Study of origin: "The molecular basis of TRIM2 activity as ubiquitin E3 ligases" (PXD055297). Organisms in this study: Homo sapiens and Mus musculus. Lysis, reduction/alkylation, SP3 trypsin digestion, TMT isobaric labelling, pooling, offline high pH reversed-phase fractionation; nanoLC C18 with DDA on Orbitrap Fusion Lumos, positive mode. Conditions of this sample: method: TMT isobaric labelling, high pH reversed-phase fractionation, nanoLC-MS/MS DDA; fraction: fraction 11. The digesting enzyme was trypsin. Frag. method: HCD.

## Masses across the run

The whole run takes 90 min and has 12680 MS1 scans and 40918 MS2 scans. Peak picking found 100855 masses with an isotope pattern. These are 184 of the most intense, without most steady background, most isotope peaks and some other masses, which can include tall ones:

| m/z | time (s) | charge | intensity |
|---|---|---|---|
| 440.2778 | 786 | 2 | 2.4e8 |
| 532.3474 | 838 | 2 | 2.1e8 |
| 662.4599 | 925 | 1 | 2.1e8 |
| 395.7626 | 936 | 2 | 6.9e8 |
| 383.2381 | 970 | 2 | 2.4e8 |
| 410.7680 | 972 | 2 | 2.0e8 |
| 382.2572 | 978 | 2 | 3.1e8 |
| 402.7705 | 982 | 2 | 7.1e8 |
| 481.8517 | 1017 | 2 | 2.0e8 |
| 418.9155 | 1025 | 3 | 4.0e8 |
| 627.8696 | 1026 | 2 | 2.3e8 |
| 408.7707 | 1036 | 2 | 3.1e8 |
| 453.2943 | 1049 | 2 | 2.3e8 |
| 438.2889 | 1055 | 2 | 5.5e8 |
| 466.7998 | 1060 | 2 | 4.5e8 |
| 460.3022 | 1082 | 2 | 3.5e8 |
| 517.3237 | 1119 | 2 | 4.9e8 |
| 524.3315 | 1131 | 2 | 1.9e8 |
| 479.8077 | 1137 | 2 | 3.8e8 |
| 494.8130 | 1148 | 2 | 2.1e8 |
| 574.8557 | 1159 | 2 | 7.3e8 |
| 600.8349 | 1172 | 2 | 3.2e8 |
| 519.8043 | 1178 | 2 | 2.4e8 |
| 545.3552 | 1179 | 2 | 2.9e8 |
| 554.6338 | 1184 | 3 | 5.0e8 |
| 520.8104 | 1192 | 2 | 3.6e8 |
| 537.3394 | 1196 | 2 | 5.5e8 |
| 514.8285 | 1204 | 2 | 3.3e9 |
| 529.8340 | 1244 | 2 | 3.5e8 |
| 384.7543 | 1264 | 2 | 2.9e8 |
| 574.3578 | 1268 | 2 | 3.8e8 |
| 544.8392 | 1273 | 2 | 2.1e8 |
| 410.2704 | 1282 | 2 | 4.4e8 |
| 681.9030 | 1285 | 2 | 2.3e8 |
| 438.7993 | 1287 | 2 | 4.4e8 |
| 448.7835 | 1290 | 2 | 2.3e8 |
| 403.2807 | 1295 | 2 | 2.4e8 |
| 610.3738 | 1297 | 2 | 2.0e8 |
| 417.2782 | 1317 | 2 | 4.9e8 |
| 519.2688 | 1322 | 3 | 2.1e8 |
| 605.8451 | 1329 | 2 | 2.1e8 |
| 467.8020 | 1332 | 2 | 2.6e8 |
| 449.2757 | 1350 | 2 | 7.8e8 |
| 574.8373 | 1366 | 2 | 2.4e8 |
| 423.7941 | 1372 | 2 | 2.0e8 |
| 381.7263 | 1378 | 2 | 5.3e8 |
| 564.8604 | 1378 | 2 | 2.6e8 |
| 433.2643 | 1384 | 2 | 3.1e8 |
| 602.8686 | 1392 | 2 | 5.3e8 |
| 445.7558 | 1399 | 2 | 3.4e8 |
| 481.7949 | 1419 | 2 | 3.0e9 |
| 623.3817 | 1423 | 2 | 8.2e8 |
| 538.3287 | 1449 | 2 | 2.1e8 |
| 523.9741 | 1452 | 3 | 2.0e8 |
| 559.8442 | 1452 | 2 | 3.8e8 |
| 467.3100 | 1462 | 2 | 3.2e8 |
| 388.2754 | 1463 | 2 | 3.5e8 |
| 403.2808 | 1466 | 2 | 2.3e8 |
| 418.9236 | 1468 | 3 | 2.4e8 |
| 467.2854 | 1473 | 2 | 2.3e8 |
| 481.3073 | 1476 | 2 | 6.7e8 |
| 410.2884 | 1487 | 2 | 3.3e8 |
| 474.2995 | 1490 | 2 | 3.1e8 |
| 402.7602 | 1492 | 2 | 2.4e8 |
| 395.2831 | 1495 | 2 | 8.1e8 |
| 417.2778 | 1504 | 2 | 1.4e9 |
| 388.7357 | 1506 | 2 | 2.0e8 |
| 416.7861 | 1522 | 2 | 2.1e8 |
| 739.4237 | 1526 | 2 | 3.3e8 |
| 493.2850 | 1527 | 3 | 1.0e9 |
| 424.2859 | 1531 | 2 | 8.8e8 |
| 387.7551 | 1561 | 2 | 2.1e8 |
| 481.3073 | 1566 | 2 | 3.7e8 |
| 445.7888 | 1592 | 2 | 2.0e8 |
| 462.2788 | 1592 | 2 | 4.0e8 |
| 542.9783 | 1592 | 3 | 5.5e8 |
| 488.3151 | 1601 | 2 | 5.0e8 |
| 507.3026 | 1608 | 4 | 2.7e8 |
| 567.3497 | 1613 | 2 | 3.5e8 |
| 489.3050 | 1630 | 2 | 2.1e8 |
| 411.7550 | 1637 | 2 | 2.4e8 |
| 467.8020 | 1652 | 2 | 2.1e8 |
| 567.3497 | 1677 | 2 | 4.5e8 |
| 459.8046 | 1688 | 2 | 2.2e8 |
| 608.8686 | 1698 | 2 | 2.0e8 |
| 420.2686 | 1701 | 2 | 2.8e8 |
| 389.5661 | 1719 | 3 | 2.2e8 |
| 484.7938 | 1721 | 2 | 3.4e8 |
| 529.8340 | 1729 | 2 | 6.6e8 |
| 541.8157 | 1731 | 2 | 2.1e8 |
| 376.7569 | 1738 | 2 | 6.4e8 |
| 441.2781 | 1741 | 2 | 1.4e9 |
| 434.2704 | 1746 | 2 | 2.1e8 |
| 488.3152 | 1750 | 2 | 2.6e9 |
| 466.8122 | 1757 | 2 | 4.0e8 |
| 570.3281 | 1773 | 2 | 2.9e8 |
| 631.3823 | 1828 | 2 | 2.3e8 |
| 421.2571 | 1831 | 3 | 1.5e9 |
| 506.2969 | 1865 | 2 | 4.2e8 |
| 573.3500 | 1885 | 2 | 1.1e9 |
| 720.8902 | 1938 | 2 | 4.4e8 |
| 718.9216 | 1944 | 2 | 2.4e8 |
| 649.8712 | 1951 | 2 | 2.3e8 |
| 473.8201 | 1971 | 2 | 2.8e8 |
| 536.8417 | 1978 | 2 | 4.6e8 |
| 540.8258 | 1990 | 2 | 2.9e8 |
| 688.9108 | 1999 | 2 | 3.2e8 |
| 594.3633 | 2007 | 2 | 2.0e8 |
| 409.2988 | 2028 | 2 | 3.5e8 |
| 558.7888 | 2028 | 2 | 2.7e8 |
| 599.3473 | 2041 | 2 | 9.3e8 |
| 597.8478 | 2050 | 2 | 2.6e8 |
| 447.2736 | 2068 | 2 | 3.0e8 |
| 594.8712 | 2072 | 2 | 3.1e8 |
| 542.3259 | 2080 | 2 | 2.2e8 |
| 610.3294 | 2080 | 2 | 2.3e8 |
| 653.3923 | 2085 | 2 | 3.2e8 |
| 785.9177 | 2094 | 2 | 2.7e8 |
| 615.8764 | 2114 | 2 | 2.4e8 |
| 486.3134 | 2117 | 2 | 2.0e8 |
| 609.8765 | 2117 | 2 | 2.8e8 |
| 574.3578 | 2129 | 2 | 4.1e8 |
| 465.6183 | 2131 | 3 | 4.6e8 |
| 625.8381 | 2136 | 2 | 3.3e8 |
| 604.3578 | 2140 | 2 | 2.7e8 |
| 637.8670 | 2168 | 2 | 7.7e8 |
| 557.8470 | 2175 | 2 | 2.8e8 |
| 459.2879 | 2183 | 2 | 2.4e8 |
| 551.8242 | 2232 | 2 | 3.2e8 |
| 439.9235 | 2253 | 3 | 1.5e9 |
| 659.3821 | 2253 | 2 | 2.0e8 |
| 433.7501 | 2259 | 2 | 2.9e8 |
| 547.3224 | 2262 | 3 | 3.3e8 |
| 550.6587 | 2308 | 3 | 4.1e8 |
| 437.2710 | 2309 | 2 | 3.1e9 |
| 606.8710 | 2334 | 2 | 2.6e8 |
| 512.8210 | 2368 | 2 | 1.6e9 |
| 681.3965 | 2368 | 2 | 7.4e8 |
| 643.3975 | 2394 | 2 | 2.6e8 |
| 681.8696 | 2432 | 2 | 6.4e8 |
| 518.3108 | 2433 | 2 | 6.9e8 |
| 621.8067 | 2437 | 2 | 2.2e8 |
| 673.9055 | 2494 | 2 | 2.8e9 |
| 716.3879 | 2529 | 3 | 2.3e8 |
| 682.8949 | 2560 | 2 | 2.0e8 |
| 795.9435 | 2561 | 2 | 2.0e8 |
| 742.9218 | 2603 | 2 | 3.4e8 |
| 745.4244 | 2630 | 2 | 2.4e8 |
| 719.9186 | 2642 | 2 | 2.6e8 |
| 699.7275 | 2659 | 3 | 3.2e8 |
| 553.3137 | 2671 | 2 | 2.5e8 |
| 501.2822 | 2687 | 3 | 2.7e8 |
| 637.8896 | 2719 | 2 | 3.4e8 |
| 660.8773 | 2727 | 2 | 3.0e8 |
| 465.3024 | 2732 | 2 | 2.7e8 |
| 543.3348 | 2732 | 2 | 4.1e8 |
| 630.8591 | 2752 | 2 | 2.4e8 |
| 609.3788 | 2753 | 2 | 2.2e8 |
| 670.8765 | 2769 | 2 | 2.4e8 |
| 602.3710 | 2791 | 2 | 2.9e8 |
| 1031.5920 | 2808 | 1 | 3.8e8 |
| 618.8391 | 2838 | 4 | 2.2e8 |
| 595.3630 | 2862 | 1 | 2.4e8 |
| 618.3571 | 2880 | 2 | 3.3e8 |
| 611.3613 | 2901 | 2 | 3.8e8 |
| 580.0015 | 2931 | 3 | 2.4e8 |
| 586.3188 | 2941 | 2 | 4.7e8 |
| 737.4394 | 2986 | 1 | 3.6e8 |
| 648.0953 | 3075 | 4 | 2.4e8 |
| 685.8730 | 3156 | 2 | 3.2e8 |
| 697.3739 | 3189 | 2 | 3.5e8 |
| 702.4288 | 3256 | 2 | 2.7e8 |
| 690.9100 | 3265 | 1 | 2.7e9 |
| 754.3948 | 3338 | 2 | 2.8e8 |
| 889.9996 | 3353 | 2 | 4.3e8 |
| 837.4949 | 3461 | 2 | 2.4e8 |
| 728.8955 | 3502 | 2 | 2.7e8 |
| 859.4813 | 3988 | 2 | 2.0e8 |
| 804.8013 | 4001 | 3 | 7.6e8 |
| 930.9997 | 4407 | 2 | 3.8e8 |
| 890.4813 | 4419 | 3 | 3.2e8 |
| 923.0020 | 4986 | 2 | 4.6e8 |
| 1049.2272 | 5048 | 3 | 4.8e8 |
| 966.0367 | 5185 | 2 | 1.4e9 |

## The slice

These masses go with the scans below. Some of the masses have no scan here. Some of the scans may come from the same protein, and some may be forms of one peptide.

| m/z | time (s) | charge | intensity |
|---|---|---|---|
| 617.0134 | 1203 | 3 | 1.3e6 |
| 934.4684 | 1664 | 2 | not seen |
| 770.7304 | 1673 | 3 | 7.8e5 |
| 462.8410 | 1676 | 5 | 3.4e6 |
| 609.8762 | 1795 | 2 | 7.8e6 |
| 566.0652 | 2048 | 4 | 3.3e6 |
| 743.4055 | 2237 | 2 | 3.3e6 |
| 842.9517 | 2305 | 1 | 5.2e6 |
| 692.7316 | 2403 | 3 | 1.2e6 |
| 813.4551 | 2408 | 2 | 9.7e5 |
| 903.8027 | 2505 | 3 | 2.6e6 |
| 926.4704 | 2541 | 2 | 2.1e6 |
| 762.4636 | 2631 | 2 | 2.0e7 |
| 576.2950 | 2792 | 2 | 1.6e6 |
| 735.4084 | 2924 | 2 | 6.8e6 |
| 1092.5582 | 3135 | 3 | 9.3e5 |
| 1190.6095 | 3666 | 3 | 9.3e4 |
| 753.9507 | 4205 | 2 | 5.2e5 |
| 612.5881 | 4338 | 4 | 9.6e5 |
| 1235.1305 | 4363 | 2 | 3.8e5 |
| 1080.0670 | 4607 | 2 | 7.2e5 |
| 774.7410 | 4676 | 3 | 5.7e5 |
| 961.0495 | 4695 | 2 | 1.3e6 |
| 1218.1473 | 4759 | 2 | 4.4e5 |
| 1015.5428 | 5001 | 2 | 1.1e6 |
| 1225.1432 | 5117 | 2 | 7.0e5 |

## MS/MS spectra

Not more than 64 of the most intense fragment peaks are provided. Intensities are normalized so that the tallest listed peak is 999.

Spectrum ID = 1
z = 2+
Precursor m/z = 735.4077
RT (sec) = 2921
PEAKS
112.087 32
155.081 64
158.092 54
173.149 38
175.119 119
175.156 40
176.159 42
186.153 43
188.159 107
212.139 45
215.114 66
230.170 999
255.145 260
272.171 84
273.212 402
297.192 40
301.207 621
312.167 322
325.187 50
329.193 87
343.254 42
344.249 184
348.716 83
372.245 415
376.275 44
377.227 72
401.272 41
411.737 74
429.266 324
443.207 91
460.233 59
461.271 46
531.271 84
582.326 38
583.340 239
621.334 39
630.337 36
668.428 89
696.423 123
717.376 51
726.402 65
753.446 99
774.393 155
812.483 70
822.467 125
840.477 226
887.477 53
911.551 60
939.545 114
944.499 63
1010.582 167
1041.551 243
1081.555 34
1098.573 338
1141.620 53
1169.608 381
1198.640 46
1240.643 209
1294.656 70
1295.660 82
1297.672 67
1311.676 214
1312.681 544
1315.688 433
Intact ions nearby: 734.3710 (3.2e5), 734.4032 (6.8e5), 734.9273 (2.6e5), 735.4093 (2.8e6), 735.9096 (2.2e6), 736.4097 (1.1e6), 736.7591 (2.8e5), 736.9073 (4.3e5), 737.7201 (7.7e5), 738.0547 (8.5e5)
Fragment ions:
175.119 → y1
272.171 → y2
329.193 → y3
460.233 → y4
531.271 → y5
630.337 → y6
717.376 → y7
774.393 → y8
887.477 → y9
944.499 → y10
1041.551 → y11
1098.573 → y12
1169.608 → y13
301.207 → b1
372.245 → b2
429.266 → b3
583.340 → b5
696.423 → b6
753.446 → b7
840.477 → b8
939.545 → b9
1010.582 → b10
1141.620 → b11
1198.640 → b12
158.092 → y1-NH3
255.145 → y2-NH3
312.167 → y3-NH3
443.207 → y4-NH3
1081.555 → y12-NH3
822.467 → b8-H2O
273.212 → a1
344.249 → a2
401.272 → a3
668.428 → a6
812.483 → a8
911.551 → a9
726.402 → p-H2O²⁺
155.081 → int(GP)
325.187 → int(GPGL)
112.087 → immonium R-NH3
230.170 → tag ion
Candidates, best first:
1. (+229.16)-AAGPGLGSVAMGPR (confidence 99%)

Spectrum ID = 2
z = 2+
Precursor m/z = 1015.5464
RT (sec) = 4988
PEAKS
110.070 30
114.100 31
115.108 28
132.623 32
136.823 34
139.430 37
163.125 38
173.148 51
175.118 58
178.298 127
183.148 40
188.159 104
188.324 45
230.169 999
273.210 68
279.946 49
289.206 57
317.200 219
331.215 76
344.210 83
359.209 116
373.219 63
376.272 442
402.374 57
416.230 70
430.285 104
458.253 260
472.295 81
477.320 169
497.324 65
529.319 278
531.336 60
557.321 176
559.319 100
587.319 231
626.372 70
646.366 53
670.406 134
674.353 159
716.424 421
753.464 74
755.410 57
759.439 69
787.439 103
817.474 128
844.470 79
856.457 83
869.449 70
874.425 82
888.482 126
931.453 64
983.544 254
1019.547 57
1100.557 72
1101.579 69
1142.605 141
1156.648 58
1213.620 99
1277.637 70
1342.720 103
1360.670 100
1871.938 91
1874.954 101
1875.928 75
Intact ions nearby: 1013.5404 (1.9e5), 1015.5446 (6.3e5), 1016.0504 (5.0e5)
Fragment ions:
376.272 → y1
477.320 → y2
753.464 → y4
1360.670 → y9
344.210 → b1
458.253 → b2
557.321 → b3
670.406 → b4
856.457 → b6
1019.547 → b7
529.319 → a3
230.169 → tag ion
Candidates, best first:
1. (+229.16)-NNVLGEYEEYITK(+229.16) (confidence 99%)

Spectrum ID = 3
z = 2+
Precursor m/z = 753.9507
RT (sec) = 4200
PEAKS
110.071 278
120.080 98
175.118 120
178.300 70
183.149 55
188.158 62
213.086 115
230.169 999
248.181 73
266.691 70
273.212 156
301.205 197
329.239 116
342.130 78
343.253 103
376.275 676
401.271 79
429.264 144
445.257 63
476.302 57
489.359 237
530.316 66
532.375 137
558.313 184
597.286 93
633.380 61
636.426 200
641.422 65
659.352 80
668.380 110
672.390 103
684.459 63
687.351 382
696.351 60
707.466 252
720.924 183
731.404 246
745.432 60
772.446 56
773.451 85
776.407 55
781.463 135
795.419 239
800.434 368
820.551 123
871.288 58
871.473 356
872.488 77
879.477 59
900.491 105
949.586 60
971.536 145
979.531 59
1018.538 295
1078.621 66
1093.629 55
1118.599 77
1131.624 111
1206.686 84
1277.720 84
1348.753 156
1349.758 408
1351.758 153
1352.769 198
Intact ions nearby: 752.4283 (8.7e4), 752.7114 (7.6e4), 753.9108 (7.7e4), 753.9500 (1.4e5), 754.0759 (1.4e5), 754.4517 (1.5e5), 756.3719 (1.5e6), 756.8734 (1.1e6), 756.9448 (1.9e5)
Fragment ions:
376.275 → y1
489.359 → y2
636.426 → y3
707.466 → y4
820.551 → y5
949.586 → y6
1078.621 → y7
1206.686 → y8
301.205 → b1
429.264 → b2
558.313 → b3
687.351 → b4
800.434 → b5
871.473 → b6
1018.538 → b7
1131.624 → b8
273.212 → a1
401.271 → a2
530.316 → a3
659.352 → a4
745.432 → p-NH3²⁺
120.080 → immonium F
230.169 → tag ion
Candidates, best first:
1. (+229.16)-AQEEIAFLK(+229.16) (confidence 99%)

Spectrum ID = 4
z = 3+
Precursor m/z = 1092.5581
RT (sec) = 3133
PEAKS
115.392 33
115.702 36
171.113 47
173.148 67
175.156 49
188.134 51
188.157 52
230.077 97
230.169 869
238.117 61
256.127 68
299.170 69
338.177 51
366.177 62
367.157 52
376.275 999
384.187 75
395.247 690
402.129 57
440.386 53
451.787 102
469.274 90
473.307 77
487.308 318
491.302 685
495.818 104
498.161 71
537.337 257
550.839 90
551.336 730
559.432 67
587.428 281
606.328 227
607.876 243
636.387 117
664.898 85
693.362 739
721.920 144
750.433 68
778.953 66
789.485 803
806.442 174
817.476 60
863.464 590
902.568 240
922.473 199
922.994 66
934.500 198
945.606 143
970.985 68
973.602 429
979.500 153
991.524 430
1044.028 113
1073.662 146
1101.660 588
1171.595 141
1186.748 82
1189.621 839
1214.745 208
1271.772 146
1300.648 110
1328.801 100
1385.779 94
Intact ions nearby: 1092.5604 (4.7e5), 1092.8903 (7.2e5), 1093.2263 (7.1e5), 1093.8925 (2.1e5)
Fragment ions:
376.275 → y1
491.302 → y2
606.328 → y3
693.362 → y4
806.442 → y5
863.464 → y6
934.500 → y7
991.524 → y8
1189.621 → y10
587.428 → b1
789.485 → b3
395.247 → b3²⁺
902.568 → b4
451.787 → b4²⁺
973.602 → b5
487.308 → b5²⁺
1101.660 → b6
551.336 → b6²⁺
1214.745 → b7
607.876 → b7²⁺
1271.772 → b8
636.387 → b8²⁺
1328.801 → b9
664.898 → b9²⁺
721.920 → b11²⁺
750.433 → b12²⁺
922.473 → b16²⁺
979.500 → b17²⁺
1044.028 → b18²⁺
1171.595 → b21²⁺
338.177 → y4-H2O²⁺
1300.648 → y11-H2O
970.985 → b17-NH3²⁺
559.432 → a1
945.606 → a5
1073.662 → a6
1186.748 → a7
171.113 → int(LG)
230.077 → int(DN)
238.117 → int(PTG-H2O)
256.127 → int(PTG)
299.170 → int(QLG)
384.187 → int(PTGAG)
230.169 → tag ion
Candidates, best first:
1. (+229.16)-K(+229.16)SDLAQLGGGGGGGDDNEPTGAGISDDK(+229.16) (confidence 99%)

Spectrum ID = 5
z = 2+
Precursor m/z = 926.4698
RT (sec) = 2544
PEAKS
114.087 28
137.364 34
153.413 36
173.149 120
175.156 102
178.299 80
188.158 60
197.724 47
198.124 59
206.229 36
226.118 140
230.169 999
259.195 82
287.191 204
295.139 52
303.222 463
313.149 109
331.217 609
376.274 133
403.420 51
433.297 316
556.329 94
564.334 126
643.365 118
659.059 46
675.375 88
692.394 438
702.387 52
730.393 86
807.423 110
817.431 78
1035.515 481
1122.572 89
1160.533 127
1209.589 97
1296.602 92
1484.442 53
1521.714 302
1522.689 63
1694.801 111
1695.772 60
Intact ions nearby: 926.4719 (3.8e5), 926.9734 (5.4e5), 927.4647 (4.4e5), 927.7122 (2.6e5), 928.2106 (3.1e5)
Fragment ions:
376.274 → y1
433.297 → y2
564.334 → y3
692.394 → y4
807.423 → y5
1035.515 → y7
1209.589 → y9
1296.602 → y10
1521.714 → y12
331.217 → b1
556.329 → b3
643.365 → b4
730.393 → b5
817.431 → b6
1160.533 → b9
675.375 → y4-NH3
303.222 → a1
198.124 → int(PQ-CO)
226.118 → int(PQ)
295.139 → int(PQS-H2O)
313.149 → int(PQS)
230.169 → tag ion
Candidates, best first:
1. (+229.16)-TPQSSSPMDQMGK(+229.16) (confidence 99%)

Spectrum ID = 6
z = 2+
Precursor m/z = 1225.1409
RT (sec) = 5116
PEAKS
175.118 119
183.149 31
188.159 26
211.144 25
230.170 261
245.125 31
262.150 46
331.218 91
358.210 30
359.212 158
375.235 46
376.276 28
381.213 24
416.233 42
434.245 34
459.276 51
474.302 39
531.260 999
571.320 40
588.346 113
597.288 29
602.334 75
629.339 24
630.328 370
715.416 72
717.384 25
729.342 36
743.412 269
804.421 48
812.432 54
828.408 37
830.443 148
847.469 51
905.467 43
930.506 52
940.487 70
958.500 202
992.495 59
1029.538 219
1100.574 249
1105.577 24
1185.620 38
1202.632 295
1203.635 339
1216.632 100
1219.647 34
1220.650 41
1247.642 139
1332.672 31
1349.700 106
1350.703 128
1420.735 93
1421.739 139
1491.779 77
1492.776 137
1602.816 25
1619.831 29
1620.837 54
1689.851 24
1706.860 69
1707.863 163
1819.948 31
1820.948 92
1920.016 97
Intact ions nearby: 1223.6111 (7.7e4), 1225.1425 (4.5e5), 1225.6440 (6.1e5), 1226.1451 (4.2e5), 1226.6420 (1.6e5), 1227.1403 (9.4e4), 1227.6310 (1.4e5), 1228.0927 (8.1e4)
Fragment ions:
175.118 → y1
262.150 → y2
375.235 → y3
474.302 → y4
588.346 → y5
717.384 → y6
804.421 → y7
905.467 → y8
992.495 → y9
1105.577 → y10
1202.632 → y11
1349.700 → y12
1420.735 → y13
1491.779 → y14
1619.831 → y15
1706.860 → y16
1819.948 → y17
359.212 → b1
416.233 → b2
531.260 → b3
630.328 → b4
743.412 → b5
830.443 → b6
958.500 → b7
1029.538 → b8
1100.574 → b9
1247.642 → b10
245.125 → y2-NH3
358.210 → y3-NH3
571.320 → y5-NH3
1332.672 → y12-NH3
1602.816 → y15-NH3
1689.851 → y16-NH3
812.432 → b6-H2O
940.487 → b7-H2O
331.218 → a1
602.334 → a4
715.416 → a5
930.506 → a7
1219.647 → a10
1216.632 → p-NH3²⁺
183.149 → int(PL-CO)
211.144 → int(PL)
230.170 → tag ion
1203.635 → y11 M+1
1220.650 → a10 M+1
1350.703 → y12 M+1
1421.739 → y13 M+1
1492.776 → y14 M+1
1620.837 → y15 M+1
Candidates, best first:
1. (+229.16)-EGDVLSQAAFPLSTSENVLSR (confidence 99%)

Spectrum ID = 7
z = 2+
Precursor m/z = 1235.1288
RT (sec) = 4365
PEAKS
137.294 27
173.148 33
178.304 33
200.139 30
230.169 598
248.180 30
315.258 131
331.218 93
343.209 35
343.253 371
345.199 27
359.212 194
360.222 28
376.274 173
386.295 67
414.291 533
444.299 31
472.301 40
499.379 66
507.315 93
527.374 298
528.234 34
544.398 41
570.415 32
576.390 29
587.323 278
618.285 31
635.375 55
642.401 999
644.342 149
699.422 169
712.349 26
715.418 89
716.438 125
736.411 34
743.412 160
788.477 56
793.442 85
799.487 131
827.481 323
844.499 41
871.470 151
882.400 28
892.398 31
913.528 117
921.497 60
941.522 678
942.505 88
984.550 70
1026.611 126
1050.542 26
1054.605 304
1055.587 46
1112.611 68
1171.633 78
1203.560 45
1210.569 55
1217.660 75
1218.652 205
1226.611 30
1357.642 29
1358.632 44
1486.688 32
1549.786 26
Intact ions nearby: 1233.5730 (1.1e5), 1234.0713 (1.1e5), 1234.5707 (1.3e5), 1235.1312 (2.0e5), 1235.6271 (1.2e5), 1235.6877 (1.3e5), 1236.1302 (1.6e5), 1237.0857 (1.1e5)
Fragment ions:
376.274 → y1
507.315 → y2
635.375 → y3
793.442 → y5
921.497 → y6
1050.542 → y7
1210.569 → y8
1357.642 → y9
359.212 → b1
472.301 → b2
587.323 → b3
644.342 → b4
743.412 → b5
871.470 → b6
984.550 → b7
1112.611 → b8
331.218 → a1
444.299 → a2
715.418 → a5
1226.611 → p-NH3²⁺
230.169 → tag ion
Candidates, best first:
1. (+229.16)-ELDGVQLQFC(+57.02)EQGTQMK(+229.16) (confidence 99%)

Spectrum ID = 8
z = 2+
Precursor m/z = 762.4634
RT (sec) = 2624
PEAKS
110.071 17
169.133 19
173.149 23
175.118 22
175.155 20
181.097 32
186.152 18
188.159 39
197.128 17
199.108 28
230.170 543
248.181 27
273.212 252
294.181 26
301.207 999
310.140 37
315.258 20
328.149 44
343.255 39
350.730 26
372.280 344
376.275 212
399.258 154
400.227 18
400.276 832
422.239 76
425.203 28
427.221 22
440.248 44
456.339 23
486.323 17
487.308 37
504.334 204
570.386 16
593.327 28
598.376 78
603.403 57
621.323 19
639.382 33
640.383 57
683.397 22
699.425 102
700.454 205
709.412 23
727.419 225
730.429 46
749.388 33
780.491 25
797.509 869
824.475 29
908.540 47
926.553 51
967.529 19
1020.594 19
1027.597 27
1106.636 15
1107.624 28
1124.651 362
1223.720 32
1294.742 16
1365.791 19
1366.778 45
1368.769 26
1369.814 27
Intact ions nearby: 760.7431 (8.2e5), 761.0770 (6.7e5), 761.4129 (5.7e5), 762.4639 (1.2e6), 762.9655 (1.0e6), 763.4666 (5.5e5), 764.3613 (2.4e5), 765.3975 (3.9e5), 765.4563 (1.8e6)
Fragment ions:
376.275 → y1
504.334 → y2
603.403 → y3
700.454 → y4
797.509 → y5
399.258 → y5²⁺
926.553 → y6
1027.597 → y7
1124.651 → y8
1223.720 → y9
301.207 → b1
400.276 → b2
598.376 → b4
727.419 → b5
824.475 → b6
1020.594 → b8
486.323 → y2-H2O
487.308 → y2-NH3
908.540 → y6-H2O
1106.636 → y8-H2O
1107.624 → y8-NH3
709.412 → b5-H2O
273.212 → a1
372.280 → a2
699.425 → a5
169.133 → int(VP-CO)
181.097 → int(PT-H2O)
197.128 → int(VP)
199.108 → int(PT)
294.181 → int(PPV)
310.140 → int(PTE-H2O)
328.149 → int(PTE)
422.239 → int(PPVQ)
425.203 → int(PTEP)
427.221 → int(VPTE)
621.323 → int(PTEPPV)
230.170 → tag ion
Candidates, best first:
1. (+229.16)-AVPTEPPVQK(+229.16) (confidence 99%)

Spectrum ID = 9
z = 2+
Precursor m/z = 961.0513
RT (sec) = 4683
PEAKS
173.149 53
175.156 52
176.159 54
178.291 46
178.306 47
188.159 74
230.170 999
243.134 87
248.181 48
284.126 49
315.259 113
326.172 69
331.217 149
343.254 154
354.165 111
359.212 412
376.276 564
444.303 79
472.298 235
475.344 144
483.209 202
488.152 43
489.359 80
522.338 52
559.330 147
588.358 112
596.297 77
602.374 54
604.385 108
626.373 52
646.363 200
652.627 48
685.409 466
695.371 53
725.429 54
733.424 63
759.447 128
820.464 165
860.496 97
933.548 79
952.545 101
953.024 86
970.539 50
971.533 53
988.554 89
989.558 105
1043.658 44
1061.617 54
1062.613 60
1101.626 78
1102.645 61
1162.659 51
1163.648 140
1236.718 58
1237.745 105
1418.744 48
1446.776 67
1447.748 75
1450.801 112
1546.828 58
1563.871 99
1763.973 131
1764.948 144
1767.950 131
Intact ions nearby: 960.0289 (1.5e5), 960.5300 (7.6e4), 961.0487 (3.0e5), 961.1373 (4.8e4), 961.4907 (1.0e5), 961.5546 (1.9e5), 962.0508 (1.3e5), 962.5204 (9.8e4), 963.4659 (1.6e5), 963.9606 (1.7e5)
Fragment ions:
376.276 → y1
475.344 → y2
604.385 → y3
733.424 → y4
820.464 → y5
933.548 → y6
1061.617 → y7
1162.659 → y8
359.212 → b1
472.298 → b2
559.330 → b3
646.363 → b4
759.447 → b5
860.496 → b6
988.554 → b7
1101.626 → b8
970.539 → b7-H2O
971.533 → b7-NH3
331.217 → a1
444.303 → a2
952.545 → p-NH3²⁺
230.170 → tag ion
989.558 → b7 M+1
1062.613 → y7 M+1
Candidates, best first:
1. (+229.16)-EISSLTQLSEEVK(+229.16) (confidence 99%)

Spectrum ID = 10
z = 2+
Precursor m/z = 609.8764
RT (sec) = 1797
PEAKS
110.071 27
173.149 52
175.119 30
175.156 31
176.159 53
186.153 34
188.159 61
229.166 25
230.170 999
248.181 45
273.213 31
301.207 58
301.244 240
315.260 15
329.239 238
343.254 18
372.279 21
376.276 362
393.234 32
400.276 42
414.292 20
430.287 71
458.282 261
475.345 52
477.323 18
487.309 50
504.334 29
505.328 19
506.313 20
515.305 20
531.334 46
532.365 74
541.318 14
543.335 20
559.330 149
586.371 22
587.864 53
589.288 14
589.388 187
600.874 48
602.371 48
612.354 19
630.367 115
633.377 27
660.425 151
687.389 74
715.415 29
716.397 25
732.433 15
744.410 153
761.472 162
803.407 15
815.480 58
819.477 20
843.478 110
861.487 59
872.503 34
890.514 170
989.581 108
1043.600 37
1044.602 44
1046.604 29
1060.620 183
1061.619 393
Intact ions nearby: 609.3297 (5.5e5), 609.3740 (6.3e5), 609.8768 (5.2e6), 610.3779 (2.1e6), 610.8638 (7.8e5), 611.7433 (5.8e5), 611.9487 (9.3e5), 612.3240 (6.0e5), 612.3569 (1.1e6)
Fragment ions:
376.276 → y1
475.345 → y2
532.365 → y3
589.388 → y4
660.425 → y5
761.472 → y6
890.514 → y7
329.239 → b1
458.282 → b2
559.330 → b3
630.367 → b4
687.389 → b5
744.410 → b6
843.478 → b7
872.503 → y7-H2O
541.318 → b3-H2O
612.354 → b4-H2O
301.244 → a1
430.287 → a2
531.334 → a3
602.371 → a4
815.480 → a7
600.874 → p-H2O²⁺
230.170 → tag ion
Candidates, best first:
1. (+229.16)-VETAGGVK(+229.16) (confidence 99%)

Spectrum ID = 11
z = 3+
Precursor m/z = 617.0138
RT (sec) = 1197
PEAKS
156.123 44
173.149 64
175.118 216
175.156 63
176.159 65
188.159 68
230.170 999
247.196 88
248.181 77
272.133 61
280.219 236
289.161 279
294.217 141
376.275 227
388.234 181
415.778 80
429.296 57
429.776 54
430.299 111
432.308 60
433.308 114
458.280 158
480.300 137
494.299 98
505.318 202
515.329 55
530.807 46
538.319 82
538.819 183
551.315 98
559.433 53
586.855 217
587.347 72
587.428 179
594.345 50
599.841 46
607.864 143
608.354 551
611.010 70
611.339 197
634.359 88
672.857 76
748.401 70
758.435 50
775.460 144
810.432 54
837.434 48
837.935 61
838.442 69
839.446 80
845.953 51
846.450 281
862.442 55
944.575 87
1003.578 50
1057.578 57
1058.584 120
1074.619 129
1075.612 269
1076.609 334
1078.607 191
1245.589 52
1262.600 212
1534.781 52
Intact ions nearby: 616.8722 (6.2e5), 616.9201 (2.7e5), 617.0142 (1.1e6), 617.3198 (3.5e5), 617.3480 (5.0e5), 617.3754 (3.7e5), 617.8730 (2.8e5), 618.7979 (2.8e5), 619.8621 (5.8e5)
Fragment ions:
376.275 → y1
505.318 → y2
634.359 → y3
748.401 → y4
862.442 → y5
1262.600 → y9
587.428 → b1
294.217 → b1²⁺
429.776 → b4²⁺
494.299 → b5²⁺
551.315 → b6²⁺
672.857 → b8²⁺
1245.589 → y9-NH3
559.433 → a1
611.010 → p-H2O³⁺
611.339 → p-NH3³⁺
230.170 → tag ion
Candidates, best first:
1. (+229.16)-K(+229.16)PSSENNEEK(+229.16) (confidence 99%)

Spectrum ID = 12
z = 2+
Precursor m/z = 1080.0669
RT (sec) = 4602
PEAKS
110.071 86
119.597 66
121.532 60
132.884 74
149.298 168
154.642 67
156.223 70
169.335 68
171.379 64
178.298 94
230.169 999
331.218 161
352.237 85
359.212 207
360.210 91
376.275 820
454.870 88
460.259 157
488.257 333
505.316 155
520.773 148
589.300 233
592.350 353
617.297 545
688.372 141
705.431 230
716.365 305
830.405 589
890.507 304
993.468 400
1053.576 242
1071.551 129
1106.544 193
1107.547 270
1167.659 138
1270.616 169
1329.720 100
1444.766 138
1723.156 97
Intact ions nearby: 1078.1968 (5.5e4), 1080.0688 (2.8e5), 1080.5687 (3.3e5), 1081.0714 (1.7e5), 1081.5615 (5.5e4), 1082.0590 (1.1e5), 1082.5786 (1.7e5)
Fragment ions:
376.275 → y1
505.316 → y2
592.350 → y3
705.431 → y4
890.507 → y6
1053.576 → y7
1329.720 → y9
359.212 → b1
488.257 → b2
617.297 → b3
716.365 → b4
830.405 → b5
993.468 → b6
1106.544 → b7
331.218 → a1
460.259 → a2
589.300 → a3
688.372 → a4
1071.551 → p-NH3²⁺
230.169 → tag ion
Candidates, best first:
1. (+229.16)-EEEVNYLYGQLSEK(+229.16) (confidence 99%)

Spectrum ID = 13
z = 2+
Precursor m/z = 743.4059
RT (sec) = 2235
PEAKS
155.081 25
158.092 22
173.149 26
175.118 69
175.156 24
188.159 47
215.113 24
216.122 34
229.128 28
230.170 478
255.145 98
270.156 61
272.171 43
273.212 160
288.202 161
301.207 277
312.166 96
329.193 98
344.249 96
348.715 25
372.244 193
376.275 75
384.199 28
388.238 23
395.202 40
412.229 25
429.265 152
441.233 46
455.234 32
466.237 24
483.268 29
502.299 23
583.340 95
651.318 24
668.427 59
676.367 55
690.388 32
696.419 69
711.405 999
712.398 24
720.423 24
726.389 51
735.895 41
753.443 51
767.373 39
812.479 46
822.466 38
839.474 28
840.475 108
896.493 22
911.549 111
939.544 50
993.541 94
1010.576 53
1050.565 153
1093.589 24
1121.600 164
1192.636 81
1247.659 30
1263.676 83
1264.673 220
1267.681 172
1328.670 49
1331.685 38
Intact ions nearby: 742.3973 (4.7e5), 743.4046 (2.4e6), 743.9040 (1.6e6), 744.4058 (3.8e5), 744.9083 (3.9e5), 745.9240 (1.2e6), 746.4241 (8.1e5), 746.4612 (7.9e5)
Against scan 1, the neutral mass is about 16.00 Da heavier. Shared peaks include that scan's b6, b7, b8, b9, b10, y1, y2 and y3.
Fragment ions:
175.118 → y1
272.171 → y2
329.193 → y3
301.207 → b1
372.244 → b2
429.265 → b3
583.340 → b5
696.419 → b6
753.443 → b7
840.475 → b8
939.544 → b9
1010.576 → b10
158.092 → y1-NH3
255.145 → y2-NH3
312.166 → y3-NH3
412.229 → y4-CH4SO
483.268 → y5-CH4SO
726.389 → y8-CH4SO
839.474 → y9-CH4SO
896.493 → y10-CH4SO
993.541 → y11-CH4SO
1050.565 → y12-CH4SO
1121.600 → y13-CH4SO
822.466 → b8-H2O
273.212 → a1
344.249 → a2
668.427 → a6
812.479 → a8
911.549 → a9
711.405 → p-CH4SO²⁺
230.170 → tag ion
Candidates, best first:
1. (+229.16)-AAGPGLGSVAM(+15.99)GPR (confidence 99%)

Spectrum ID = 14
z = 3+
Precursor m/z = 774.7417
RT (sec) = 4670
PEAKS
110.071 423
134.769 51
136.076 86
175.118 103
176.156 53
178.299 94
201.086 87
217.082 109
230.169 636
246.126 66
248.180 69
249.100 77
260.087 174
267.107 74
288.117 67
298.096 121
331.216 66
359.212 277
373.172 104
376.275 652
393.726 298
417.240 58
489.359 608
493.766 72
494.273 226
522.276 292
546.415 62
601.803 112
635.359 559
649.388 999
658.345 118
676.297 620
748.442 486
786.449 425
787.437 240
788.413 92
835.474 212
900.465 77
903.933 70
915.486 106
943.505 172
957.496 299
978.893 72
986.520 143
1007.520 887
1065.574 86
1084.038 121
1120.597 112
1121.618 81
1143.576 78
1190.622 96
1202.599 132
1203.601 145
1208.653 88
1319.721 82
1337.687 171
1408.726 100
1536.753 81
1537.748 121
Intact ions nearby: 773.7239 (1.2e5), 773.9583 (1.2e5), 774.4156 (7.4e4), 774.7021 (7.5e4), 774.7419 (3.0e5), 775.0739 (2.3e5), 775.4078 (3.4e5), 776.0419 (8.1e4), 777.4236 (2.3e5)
Fragment ions:
376.275 → y1
489.359 → y2
649.388 → y3
786.449 → y4
393.726 → y4²⁺
915.486 → y5
986.520 → y6
493.766 → y6²⁺
1202.599 → y8
601.803 → y8²⁺
658.345 → y9²⁺
359.212 → b1
522.276 → b2
635.359 → b3
748.442 → b4
835.474 → b5
1007.520 → b7
1120.597 → b8
1536.753 → b12
331.216 → a1
201.086 → int(EA)
217.082 → int(SE)
249.100 → int(EH-H2O)
260.087 → int(SGD)
267.107 → int(EH)
288.117 → int(SEA)
298.096 → int(HC(+57.02))
373.172 → int(LSGD)
110.071 → immonium H
136.076 → immonium Y
230.169 → tag ion
1203.601 → y8 M+1
1537.748 → b12 M+1
Candidates, best first:
1. (+229.16)-EYLLSGDISEAEHC(+57.02)LK(+229.16) (confidence 99%)

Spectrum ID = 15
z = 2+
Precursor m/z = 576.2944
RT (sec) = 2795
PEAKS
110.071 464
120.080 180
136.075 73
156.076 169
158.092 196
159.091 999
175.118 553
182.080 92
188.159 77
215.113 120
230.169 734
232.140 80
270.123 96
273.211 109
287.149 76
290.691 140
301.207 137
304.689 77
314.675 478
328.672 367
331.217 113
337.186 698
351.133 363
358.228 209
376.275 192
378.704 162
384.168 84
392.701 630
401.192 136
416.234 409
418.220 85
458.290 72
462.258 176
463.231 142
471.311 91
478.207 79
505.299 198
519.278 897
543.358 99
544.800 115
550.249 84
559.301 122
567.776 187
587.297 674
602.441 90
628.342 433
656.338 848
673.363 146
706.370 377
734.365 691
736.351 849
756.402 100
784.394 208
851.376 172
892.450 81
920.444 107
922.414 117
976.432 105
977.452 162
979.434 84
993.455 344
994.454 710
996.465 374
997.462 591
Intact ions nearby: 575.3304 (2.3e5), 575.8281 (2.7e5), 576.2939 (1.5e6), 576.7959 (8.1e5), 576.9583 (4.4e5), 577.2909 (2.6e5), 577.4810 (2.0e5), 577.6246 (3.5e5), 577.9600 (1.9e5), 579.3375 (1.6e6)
Fragment ions:
175.118 → y1
232.140 → y2
418.220 → y3
736.351 → y6
851.376 → y7
301.207 → b1
416.234 → b2
587.297 → b4
734.365 → b5
920.444 → b6
158.092 → y1-NH3
215.113 → y2-NH3
401.192 → y3-NH3
273.211 → a1
559.301 → a4
706.370 → a5
892.450 → a6
567.776 → p-NH3²⁺
120.080 → immonium F
159.091 → immonium W
230.169 → tag ion
Candidates, best first:
1. (+229.16)-ADGNFWGR (confidence 99%)

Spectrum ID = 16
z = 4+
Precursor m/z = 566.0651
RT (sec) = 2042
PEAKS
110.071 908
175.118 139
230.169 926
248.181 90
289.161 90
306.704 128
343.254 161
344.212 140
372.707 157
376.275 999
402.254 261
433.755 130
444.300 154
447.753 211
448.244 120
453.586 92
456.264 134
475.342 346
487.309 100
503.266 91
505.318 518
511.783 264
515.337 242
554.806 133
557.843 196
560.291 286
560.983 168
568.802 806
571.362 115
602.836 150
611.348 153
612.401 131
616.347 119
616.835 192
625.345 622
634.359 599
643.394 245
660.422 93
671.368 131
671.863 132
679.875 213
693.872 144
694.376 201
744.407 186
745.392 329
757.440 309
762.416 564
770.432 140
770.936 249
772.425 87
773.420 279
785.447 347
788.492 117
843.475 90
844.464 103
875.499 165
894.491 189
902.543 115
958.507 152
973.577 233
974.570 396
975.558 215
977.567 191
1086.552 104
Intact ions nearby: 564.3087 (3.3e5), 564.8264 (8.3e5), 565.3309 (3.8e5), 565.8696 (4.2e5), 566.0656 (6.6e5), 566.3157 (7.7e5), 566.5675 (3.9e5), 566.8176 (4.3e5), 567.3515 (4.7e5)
Fragment ions:
376.275 → y1
505.318 → y2
634.359 → y3
762.416 → y4
875.499 → y5
343.254 → b1
444.300 → b2
515.337 → b3
643.394 → b4
757.440 → b5
894.491 → b6
447.753 → b6²⁺
511.783 → b7²⁺
568.802 → b8²⁺
625.345 → b9²⁺
693.872 → b10²⁺
487.309 → y2-H2O
616.347 → y3-H2O
744.407 → y4-H2O
745.392 → y4-NH3
372.707 → y4-H2O²⁺
554.806 → y7-NH3²⁺
611.348 → y8-H2O²⁺
503.266 → b7-NH3²⁺
560.291 → b8-NH3²⁺
616.835 → b9-NH3²⁺
110.071 → immonium H
230.169 → tag ion
694.376 → b10²⁺ M+1
Candidates, best first:
1. (+229.16)-LTAQNHQNLHIQEEK(+229.16) (confidence 99%)
Apparently also in the isolation window: (+229.16)-ELVSDANQHVK(+229.16), charge 3, m/z 566.66; its peaks: y2 475.342, b3 571.362, y3 612.401, b5 773.420, b6 844.464, b7 958.507, b8 1086.552

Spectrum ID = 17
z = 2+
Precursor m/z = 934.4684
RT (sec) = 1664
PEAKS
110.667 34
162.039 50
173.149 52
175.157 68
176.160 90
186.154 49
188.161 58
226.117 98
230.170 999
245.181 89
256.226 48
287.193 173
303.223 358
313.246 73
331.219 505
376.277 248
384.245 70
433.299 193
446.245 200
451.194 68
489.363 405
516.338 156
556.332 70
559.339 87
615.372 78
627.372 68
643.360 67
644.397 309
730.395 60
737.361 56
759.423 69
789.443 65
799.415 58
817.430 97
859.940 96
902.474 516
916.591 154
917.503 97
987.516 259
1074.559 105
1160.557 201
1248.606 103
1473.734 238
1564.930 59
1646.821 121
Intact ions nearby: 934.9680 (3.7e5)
Relative to scan 5, this peptide measures about 16.00 Da heavier. Recurring here: scan 5's b1, b3, b4, b5, b6, b9, y1 and y2.
Fragment ions:
376.277 → y1
433.299 → y2
331.219 → b1
556.332 → b3
643.360 → b4
730.395 → b5
817.430 → b6
1160.557 → b9
516.338 → y3-CH4SO
644.397 → y4-CH4SO
759.423 → y5-CH4SO
987.516 → y7-CH4SO
1248.606 → y10-CH4SO
1473.734 → y12-CH4SO
799.415 → b6-H2O
303.223 → a1
615.372 → a4
902.474 → p-CH4SO²⁺
230.170 → tag ion
Candidates, best first:
1. (+229.16)-TPQSSSPMDQM(+15.99)GK(+229.16) (confidence 95%)

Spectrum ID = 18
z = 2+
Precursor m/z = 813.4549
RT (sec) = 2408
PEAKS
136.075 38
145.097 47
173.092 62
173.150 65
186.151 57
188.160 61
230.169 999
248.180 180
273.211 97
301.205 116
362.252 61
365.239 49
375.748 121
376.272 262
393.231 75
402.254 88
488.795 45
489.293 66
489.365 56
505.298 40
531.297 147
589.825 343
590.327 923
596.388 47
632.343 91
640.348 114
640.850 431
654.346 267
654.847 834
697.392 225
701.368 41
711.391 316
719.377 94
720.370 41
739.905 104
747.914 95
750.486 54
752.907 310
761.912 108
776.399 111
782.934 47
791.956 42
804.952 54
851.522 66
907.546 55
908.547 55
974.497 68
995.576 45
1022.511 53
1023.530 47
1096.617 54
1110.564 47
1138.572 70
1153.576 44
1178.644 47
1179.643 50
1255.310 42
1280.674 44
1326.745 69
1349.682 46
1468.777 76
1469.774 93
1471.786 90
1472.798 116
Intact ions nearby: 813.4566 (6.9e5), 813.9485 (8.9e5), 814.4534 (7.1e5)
Fragment ions:
376.272 → y1
489.365 → y2
907.546 → y6
301.205 → b1
402.254 → b2
531.297 → b3
632.343 → b4
719.377 → b5
776.399 → b6
974.497 → b8
654.847 → y10-NH3²⁺
701.368 → b5-H2O
273.211 → a1
804.952 → p-NH3²⁺
136.075 → immonium Y
230.169 → tag ion
908.547 → y6 M+1
Candidates, best first:
1. (+229.16)-ATETSGPTYIK(+229.16) (confidence 90%)

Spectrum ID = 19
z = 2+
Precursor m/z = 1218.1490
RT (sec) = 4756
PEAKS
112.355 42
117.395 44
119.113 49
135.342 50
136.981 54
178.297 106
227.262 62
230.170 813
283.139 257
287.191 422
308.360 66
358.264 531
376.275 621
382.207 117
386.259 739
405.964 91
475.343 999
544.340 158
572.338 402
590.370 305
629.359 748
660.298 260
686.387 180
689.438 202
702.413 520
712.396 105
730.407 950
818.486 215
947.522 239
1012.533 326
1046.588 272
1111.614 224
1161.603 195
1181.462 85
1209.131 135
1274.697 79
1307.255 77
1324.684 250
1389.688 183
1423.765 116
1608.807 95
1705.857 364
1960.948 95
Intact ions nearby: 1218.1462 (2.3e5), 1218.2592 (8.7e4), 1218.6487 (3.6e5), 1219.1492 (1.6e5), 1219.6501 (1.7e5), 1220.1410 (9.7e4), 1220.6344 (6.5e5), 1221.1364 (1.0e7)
Fragment ions:
376.275 → y1
475.343 → y2
590.370 → y3
689.438 → y4
818.486 → y5
947.522 → y6
1046.588 → y7
1161.603 → y8
1324.684 → y9
1423.765 → y10
1608.807 → y12
1705.857 → y13
287.191 → b1
386.259 → b2
572.338 → b3
629.359 → b4
730.407 → b5
1012.533 → b8
1111.614 → b9
1389.688 → b11
1960.948 → b16
712.396 → b5-H2O
358.264 → a2
544.340 → a3
702.413 → a5
1209.131 → p-H2O²⁺
283.139 → int(PGQ)
382.207 → int(PGQV)
660.298 → int(PGQVYD)
230.170 → tag ion
Candidates, best first:
1. (+229.16)-GVWGTPGQVYDVEEVDVK(+229.16) (confidence 99%)

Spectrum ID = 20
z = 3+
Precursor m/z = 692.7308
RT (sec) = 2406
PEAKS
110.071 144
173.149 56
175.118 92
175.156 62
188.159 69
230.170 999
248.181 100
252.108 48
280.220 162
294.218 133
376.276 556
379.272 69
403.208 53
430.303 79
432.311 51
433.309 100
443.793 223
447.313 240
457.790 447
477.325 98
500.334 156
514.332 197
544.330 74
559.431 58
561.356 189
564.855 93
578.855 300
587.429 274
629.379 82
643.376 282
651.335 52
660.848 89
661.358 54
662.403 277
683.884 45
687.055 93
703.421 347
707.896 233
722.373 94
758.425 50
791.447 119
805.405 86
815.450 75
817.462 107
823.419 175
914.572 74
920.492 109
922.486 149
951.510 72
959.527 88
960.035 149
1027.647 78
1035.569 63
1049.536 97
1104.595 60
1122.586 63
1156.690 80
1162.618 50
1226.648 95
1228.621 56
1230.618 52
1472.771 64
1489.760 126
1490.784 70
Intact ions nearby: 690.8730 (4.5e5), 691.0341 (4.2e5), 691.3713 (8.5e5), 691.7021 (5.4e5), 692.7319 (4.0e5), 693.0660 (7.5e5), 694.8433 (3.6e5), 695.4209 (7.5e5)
Fragment ions:
376.276 → y1
447.313 → y2
561.356 → y3
662.403 → y4
791.447 → y5
920.492 → y6
1049.536 → y7
1162.618 → y8
1489.760 → y11
587.429 → b1
294.218 → b1²⁺
914.572 → b4
457.790 → b4²⁺
1027.647 → b5
514.332 → b5²⁺
1156.690 → b6
578.855 → b6²⁺
643.376 → b7²⁺
707.896 → b8²⁺
758.425 → b9²⁺
544.330 → y3-NH3
559.431 → a1
687.055 → p-NH3³⁺
230.170 → tag ion
Candidates, best first:
1. (+229.16)-K(+229.16)PTELEEETNAK(+229.16) (confidence 99%)

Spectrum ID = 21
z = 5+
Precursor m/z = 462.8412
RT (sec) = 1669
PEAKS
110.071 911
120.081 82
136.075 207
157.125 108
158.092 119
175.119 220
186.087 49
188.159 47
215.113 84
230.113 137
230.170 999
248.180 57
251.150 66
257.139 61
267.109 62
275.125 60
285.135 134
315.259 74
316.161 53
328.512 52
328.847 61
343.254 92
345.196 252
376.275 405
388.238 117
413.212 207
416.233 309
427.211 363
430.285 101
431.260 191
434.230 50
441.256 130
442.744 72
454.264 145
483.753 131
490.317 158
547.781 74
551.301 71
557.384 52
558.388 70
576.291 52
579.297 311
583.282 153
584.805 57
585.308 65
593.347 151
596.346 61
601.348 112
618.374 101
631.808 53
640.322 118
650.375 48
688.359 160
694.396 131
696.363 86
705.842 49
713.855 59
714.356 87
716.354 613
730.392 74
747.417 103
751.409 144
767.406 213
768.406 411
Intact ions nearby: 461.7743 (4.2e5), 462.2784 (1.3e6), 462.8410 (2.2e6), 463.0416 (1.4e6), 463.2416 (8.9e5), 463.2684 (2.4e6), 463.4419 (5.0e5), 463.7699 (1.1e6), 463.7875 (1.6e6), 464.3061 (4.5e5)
Fragment ions:
376.275 → y1
490.317 → y2
618.374 → y3
747.417 → y4
442.744 → y5²⁺
345.196 → b1
416.233 → b2
579.297 → b3
716.354 → b4
427.211 → b5²⁺
483.753 → b6²⁺
547.781 → b7²⁺
576.291 → b8²⁺
640.322 → b9²⁺
713.855 → b10²⁺
601.348 → y3-NH3
730.392 → y4-NH3
434.230 → y5-NH3²⁺
631.808 → b9-NH3²⁺
388.238 → a2
551.301 → a3
688.359 → a4
158.092 → int(QG-CO)
186.087 → int(QG)
251.150 → int(HL)
257.139 → int(FH-CO)
267.109 → int(HE)
275.125 → int(HH)
285.135 → int(FH)
110.071 → immonium H
120.081 → immonium F
136.075 → immonium Y
230.170 → tag ion
714.356 → b10²⁺ M+1
Candidates, best first:
1. (+229.16)-DAYHHLQGQFHEQNK(+229.16) (confidence 99%)

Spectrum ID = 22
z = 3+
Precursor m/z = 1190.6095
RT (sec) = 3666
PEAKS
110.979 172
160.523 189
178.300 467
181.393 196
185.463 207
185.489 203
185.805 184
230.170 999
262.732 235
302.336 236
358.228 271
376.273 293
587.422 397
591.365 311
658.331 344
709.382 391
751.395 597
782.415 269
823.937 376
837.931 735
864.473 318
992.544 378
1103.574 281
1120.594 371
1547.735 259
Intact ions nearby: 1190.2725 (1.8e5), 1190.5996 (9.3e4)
Fragment ions:
376.273 → y1
591.365 → y3
751.395 → y4
864.473 → y5
992.544 → y6
1120.594 → y7
782.415 → y11²⁺
587.422 → b1
709.382 → b9²⁺
837.931 → b11²⁺
1103.574 → y7-NH3
230.170 → tag ion
Candidates, best first:
1. (+229.16)-K(+229.16)SEPETTGEEQPSFSEVQQQLC(+57.02)NTK(+229.16) as its M+1 isotope (confidence 90%)

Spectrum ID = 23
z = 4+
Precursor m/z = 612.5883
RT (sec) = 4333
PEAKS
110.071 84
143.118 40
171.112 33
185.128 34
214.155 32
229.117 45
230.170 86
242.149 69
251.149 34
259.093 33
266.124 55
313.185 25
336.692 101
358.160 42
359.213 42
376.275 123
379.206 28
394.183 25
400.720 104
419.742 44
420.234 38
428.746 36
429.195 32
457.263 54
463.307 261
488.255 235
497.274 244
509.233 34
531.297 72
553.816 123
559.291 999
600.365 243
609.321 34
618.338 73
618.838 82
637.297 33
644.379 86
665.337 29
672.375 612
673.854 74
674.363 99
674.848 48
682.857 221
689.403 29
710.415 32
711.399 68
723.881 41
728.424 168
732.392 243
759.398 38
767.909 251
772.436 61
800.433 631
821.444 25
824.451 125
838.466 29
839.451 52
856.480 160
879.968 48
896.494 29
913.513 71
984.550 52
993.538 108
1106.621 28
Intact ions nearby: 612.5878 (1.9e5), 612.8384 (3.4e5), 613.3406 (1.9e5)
Fragment ions:
376.275 → y1
463.307 → y2
600.365 → y3
728.424 → y4
856.480 → y5
428.746 → y5²⁺
993.538 → y6
497.274 → y6²⁺
1106.621 → y7
553.816 → y7²⁺
618.338 → y8²⁺
682.857 → y9²⁺
732.392 → y10²⁺
767.909 → y11²⁺
824.451 → y12²⁺
359.213 → b1
488.255 → b2
559.291 → b3
672.375 → b4
800.433 → b5
913.513 → b6
984.550 → b7
710.415 → y4-H2O
711.399 → y4-NH3
838.466 → y5-H2O
839.451 → y5-NH3
419.742 → y5-H2O²⁺
420.234 → y5-NH3²⁺
673.854 → y9-H2O²⁺
723.881 → y10-NH3²⁺
759.398 → y11-NH3²⁺
879.968 → y13-NH3²⁺
896.494 → b6-NH3
531.297 → a3
644.379 → a4
772.436 → a5
143.118 → int(AV-CO)
171.112 → int(AV)
185.128 → int(AI)
214.155 → int(IQ-CO)
229.117 → int(VE)
242.149 → int(IQ)
251.149 → int(LH)
259.093 → int(EE)
266.124 → int(HQ)
313.185 → int(AIQ)
358.160 → int(VEE)
379.206 → int(LHQ)
394.183 → int(HQQ)
429.195 → int(AVEE)
509.233 → int(EELH)
110.071 → immonium H
230.170 → tag ion
618.838 → y8²⁺ M+1
Candidates, best first:
1. (+229.16)-EEAIQLAVEELHQQHSK(+229.16) (confidence 99%)

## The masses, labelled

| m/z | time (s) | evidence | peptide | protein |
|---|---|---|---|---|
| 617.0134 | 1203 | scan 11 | (+229.16)-K(+229.16)PSSENNEEK(+229.16) | Arid1a |
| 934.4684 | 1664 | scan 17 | (+229.16)-TPQSSSPMDQM(+15.99)GK(+229.16) | Arid1a |
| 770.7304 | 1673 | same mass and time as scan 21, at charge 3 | (+229.16)-DAYHHLQGQFHEQNK(+229.16) | Golgb1 |
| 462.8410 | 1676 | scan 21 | (+229.16)-DAYHHLQGQFHEQNK(+229.16) | Golgb1 |
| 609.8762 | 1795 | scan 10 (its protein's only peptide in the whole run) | (+229.16)-VETAGGVK(+229.16) | Afap1 (rests on one peptide) |
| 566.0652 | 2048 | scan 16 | (+229.16)-LTAQNHQNLHIQEEK(+229.16) | Dnttip2 |
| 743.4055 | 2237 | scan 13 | (+229.16)-AAGPGLGSVAM(+15.99)GPR | Arid1a |
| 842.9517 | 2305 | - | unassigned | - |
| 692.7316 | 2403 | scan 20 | (+229.16)-K(+229.16)PTELEEETNAK(+229.16) | Golgb1 |
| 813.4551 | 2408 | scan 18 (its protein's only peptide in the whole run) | (+229.16)-ATETSGPTYIK(+229.16) | Adck2 (rests on one peptide) |
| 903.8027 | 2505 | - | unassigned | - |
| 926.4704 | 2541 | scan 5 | (+229.16)-TPQSSSPMDQMGK(+229.16) | Arid1a |
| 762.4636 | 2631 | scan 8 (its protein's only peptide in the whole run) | (+229.16)-AVPTEPPVQK(+229.16) | Slc35b2 (rests on one peptide) |
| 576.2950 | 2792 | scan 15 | (+229.16)-ADGNFWGR | Oat |
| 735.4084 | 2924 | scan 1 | (+229.16)-AAGPGLGSVAMGPR | Arid1a |
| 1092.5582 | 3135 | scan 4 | (+229.16)-K(+229.16)SDLAQLGGGGGGGDDNEPTGAGISDDK(+229.16) | Dnttip2 |
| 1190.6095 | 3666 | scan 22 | (+229.16)-K(+229.16)SEPETTGEEQPSFSEVQQQLC(+57.02)NTK(+229.16) as its M+1 isotope | Golgb1 |
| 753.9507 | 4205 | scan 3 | (+229.16)-AQEEIAFLK(+229.16) | Golgb1 |
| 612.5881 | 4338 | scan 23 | (+229.16)-EEAIQLAVEELHQQHSK(+229.16) | Golgb1 |
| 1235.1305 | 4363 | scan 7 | (+229.16)-ELDGVQLQFC(+57.02)EQGTQMK(+229.16) | Golgb1 |
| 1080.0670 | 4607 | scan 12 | (+229.16)-EEEVNYLYGQLSEK(+229.16) | Golgb1 |
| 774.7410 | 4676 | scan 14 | (+229.16)-EYLLSGDISEAEHC(+57.02)LK(+229.16) | Pdcd4 |
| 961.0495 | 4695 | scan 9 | (+229.16)-EISSLTQLSEEVK(+229.16) | Golgb1 |
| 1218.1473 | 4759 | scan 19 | (+229.16)-GVWGTPGQVYDVEEVDVK(+229.16) | Pdcd4 |
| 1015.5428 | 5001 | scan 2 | (+229.16)-NNVLGEYEEYITK(+229.16) | Oat |
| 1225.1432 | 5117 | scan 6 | (+229.16)-EGDVLSQAAFPLSTSENVLSR | Golgb1 |

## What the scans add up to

- Scans 1, 5, 11, 13 and 17: 3 peptides of AT-rich interactive domain-containing protein 1A (Arid1a, A2BH40). These scans cover residues 379-391, 1264-1277 and 1793-1802 of its 2283 residues.
- Scans 2 and 15: 2 peptides of Ornithine aminotransferase, mitochondrial (Oat, P29758). These scans cover residues 117-129 and 173-180 of its 439 residues.
- Scans 3, 6, 7, 9, 12, 20, 21, 22 and 23: 9 peptides of Golgb1 protein (Golgb1, B2RWW2). These scans cover residues 579-587, 718-730, 819-835, 1204-1218, 1394-1407, 1456-1467, 2380-2396, 2761-2781 and 3102-3126 of its 3238 residues.
- Scans 4 and 16: 2 peptides of Deoxynucleotidyltransferase terminal-interacting protein 2 (Dnttip2, Q8R2M2). These scans cover residues 269-283 and 385-412 of its 758 residues.
- Scans 14 and 19: 2 peptides of Programmed cell death protein 4 (Pdcd4, Q61823). These scans cover residues 122-139 and 337-352 of its 469 residues.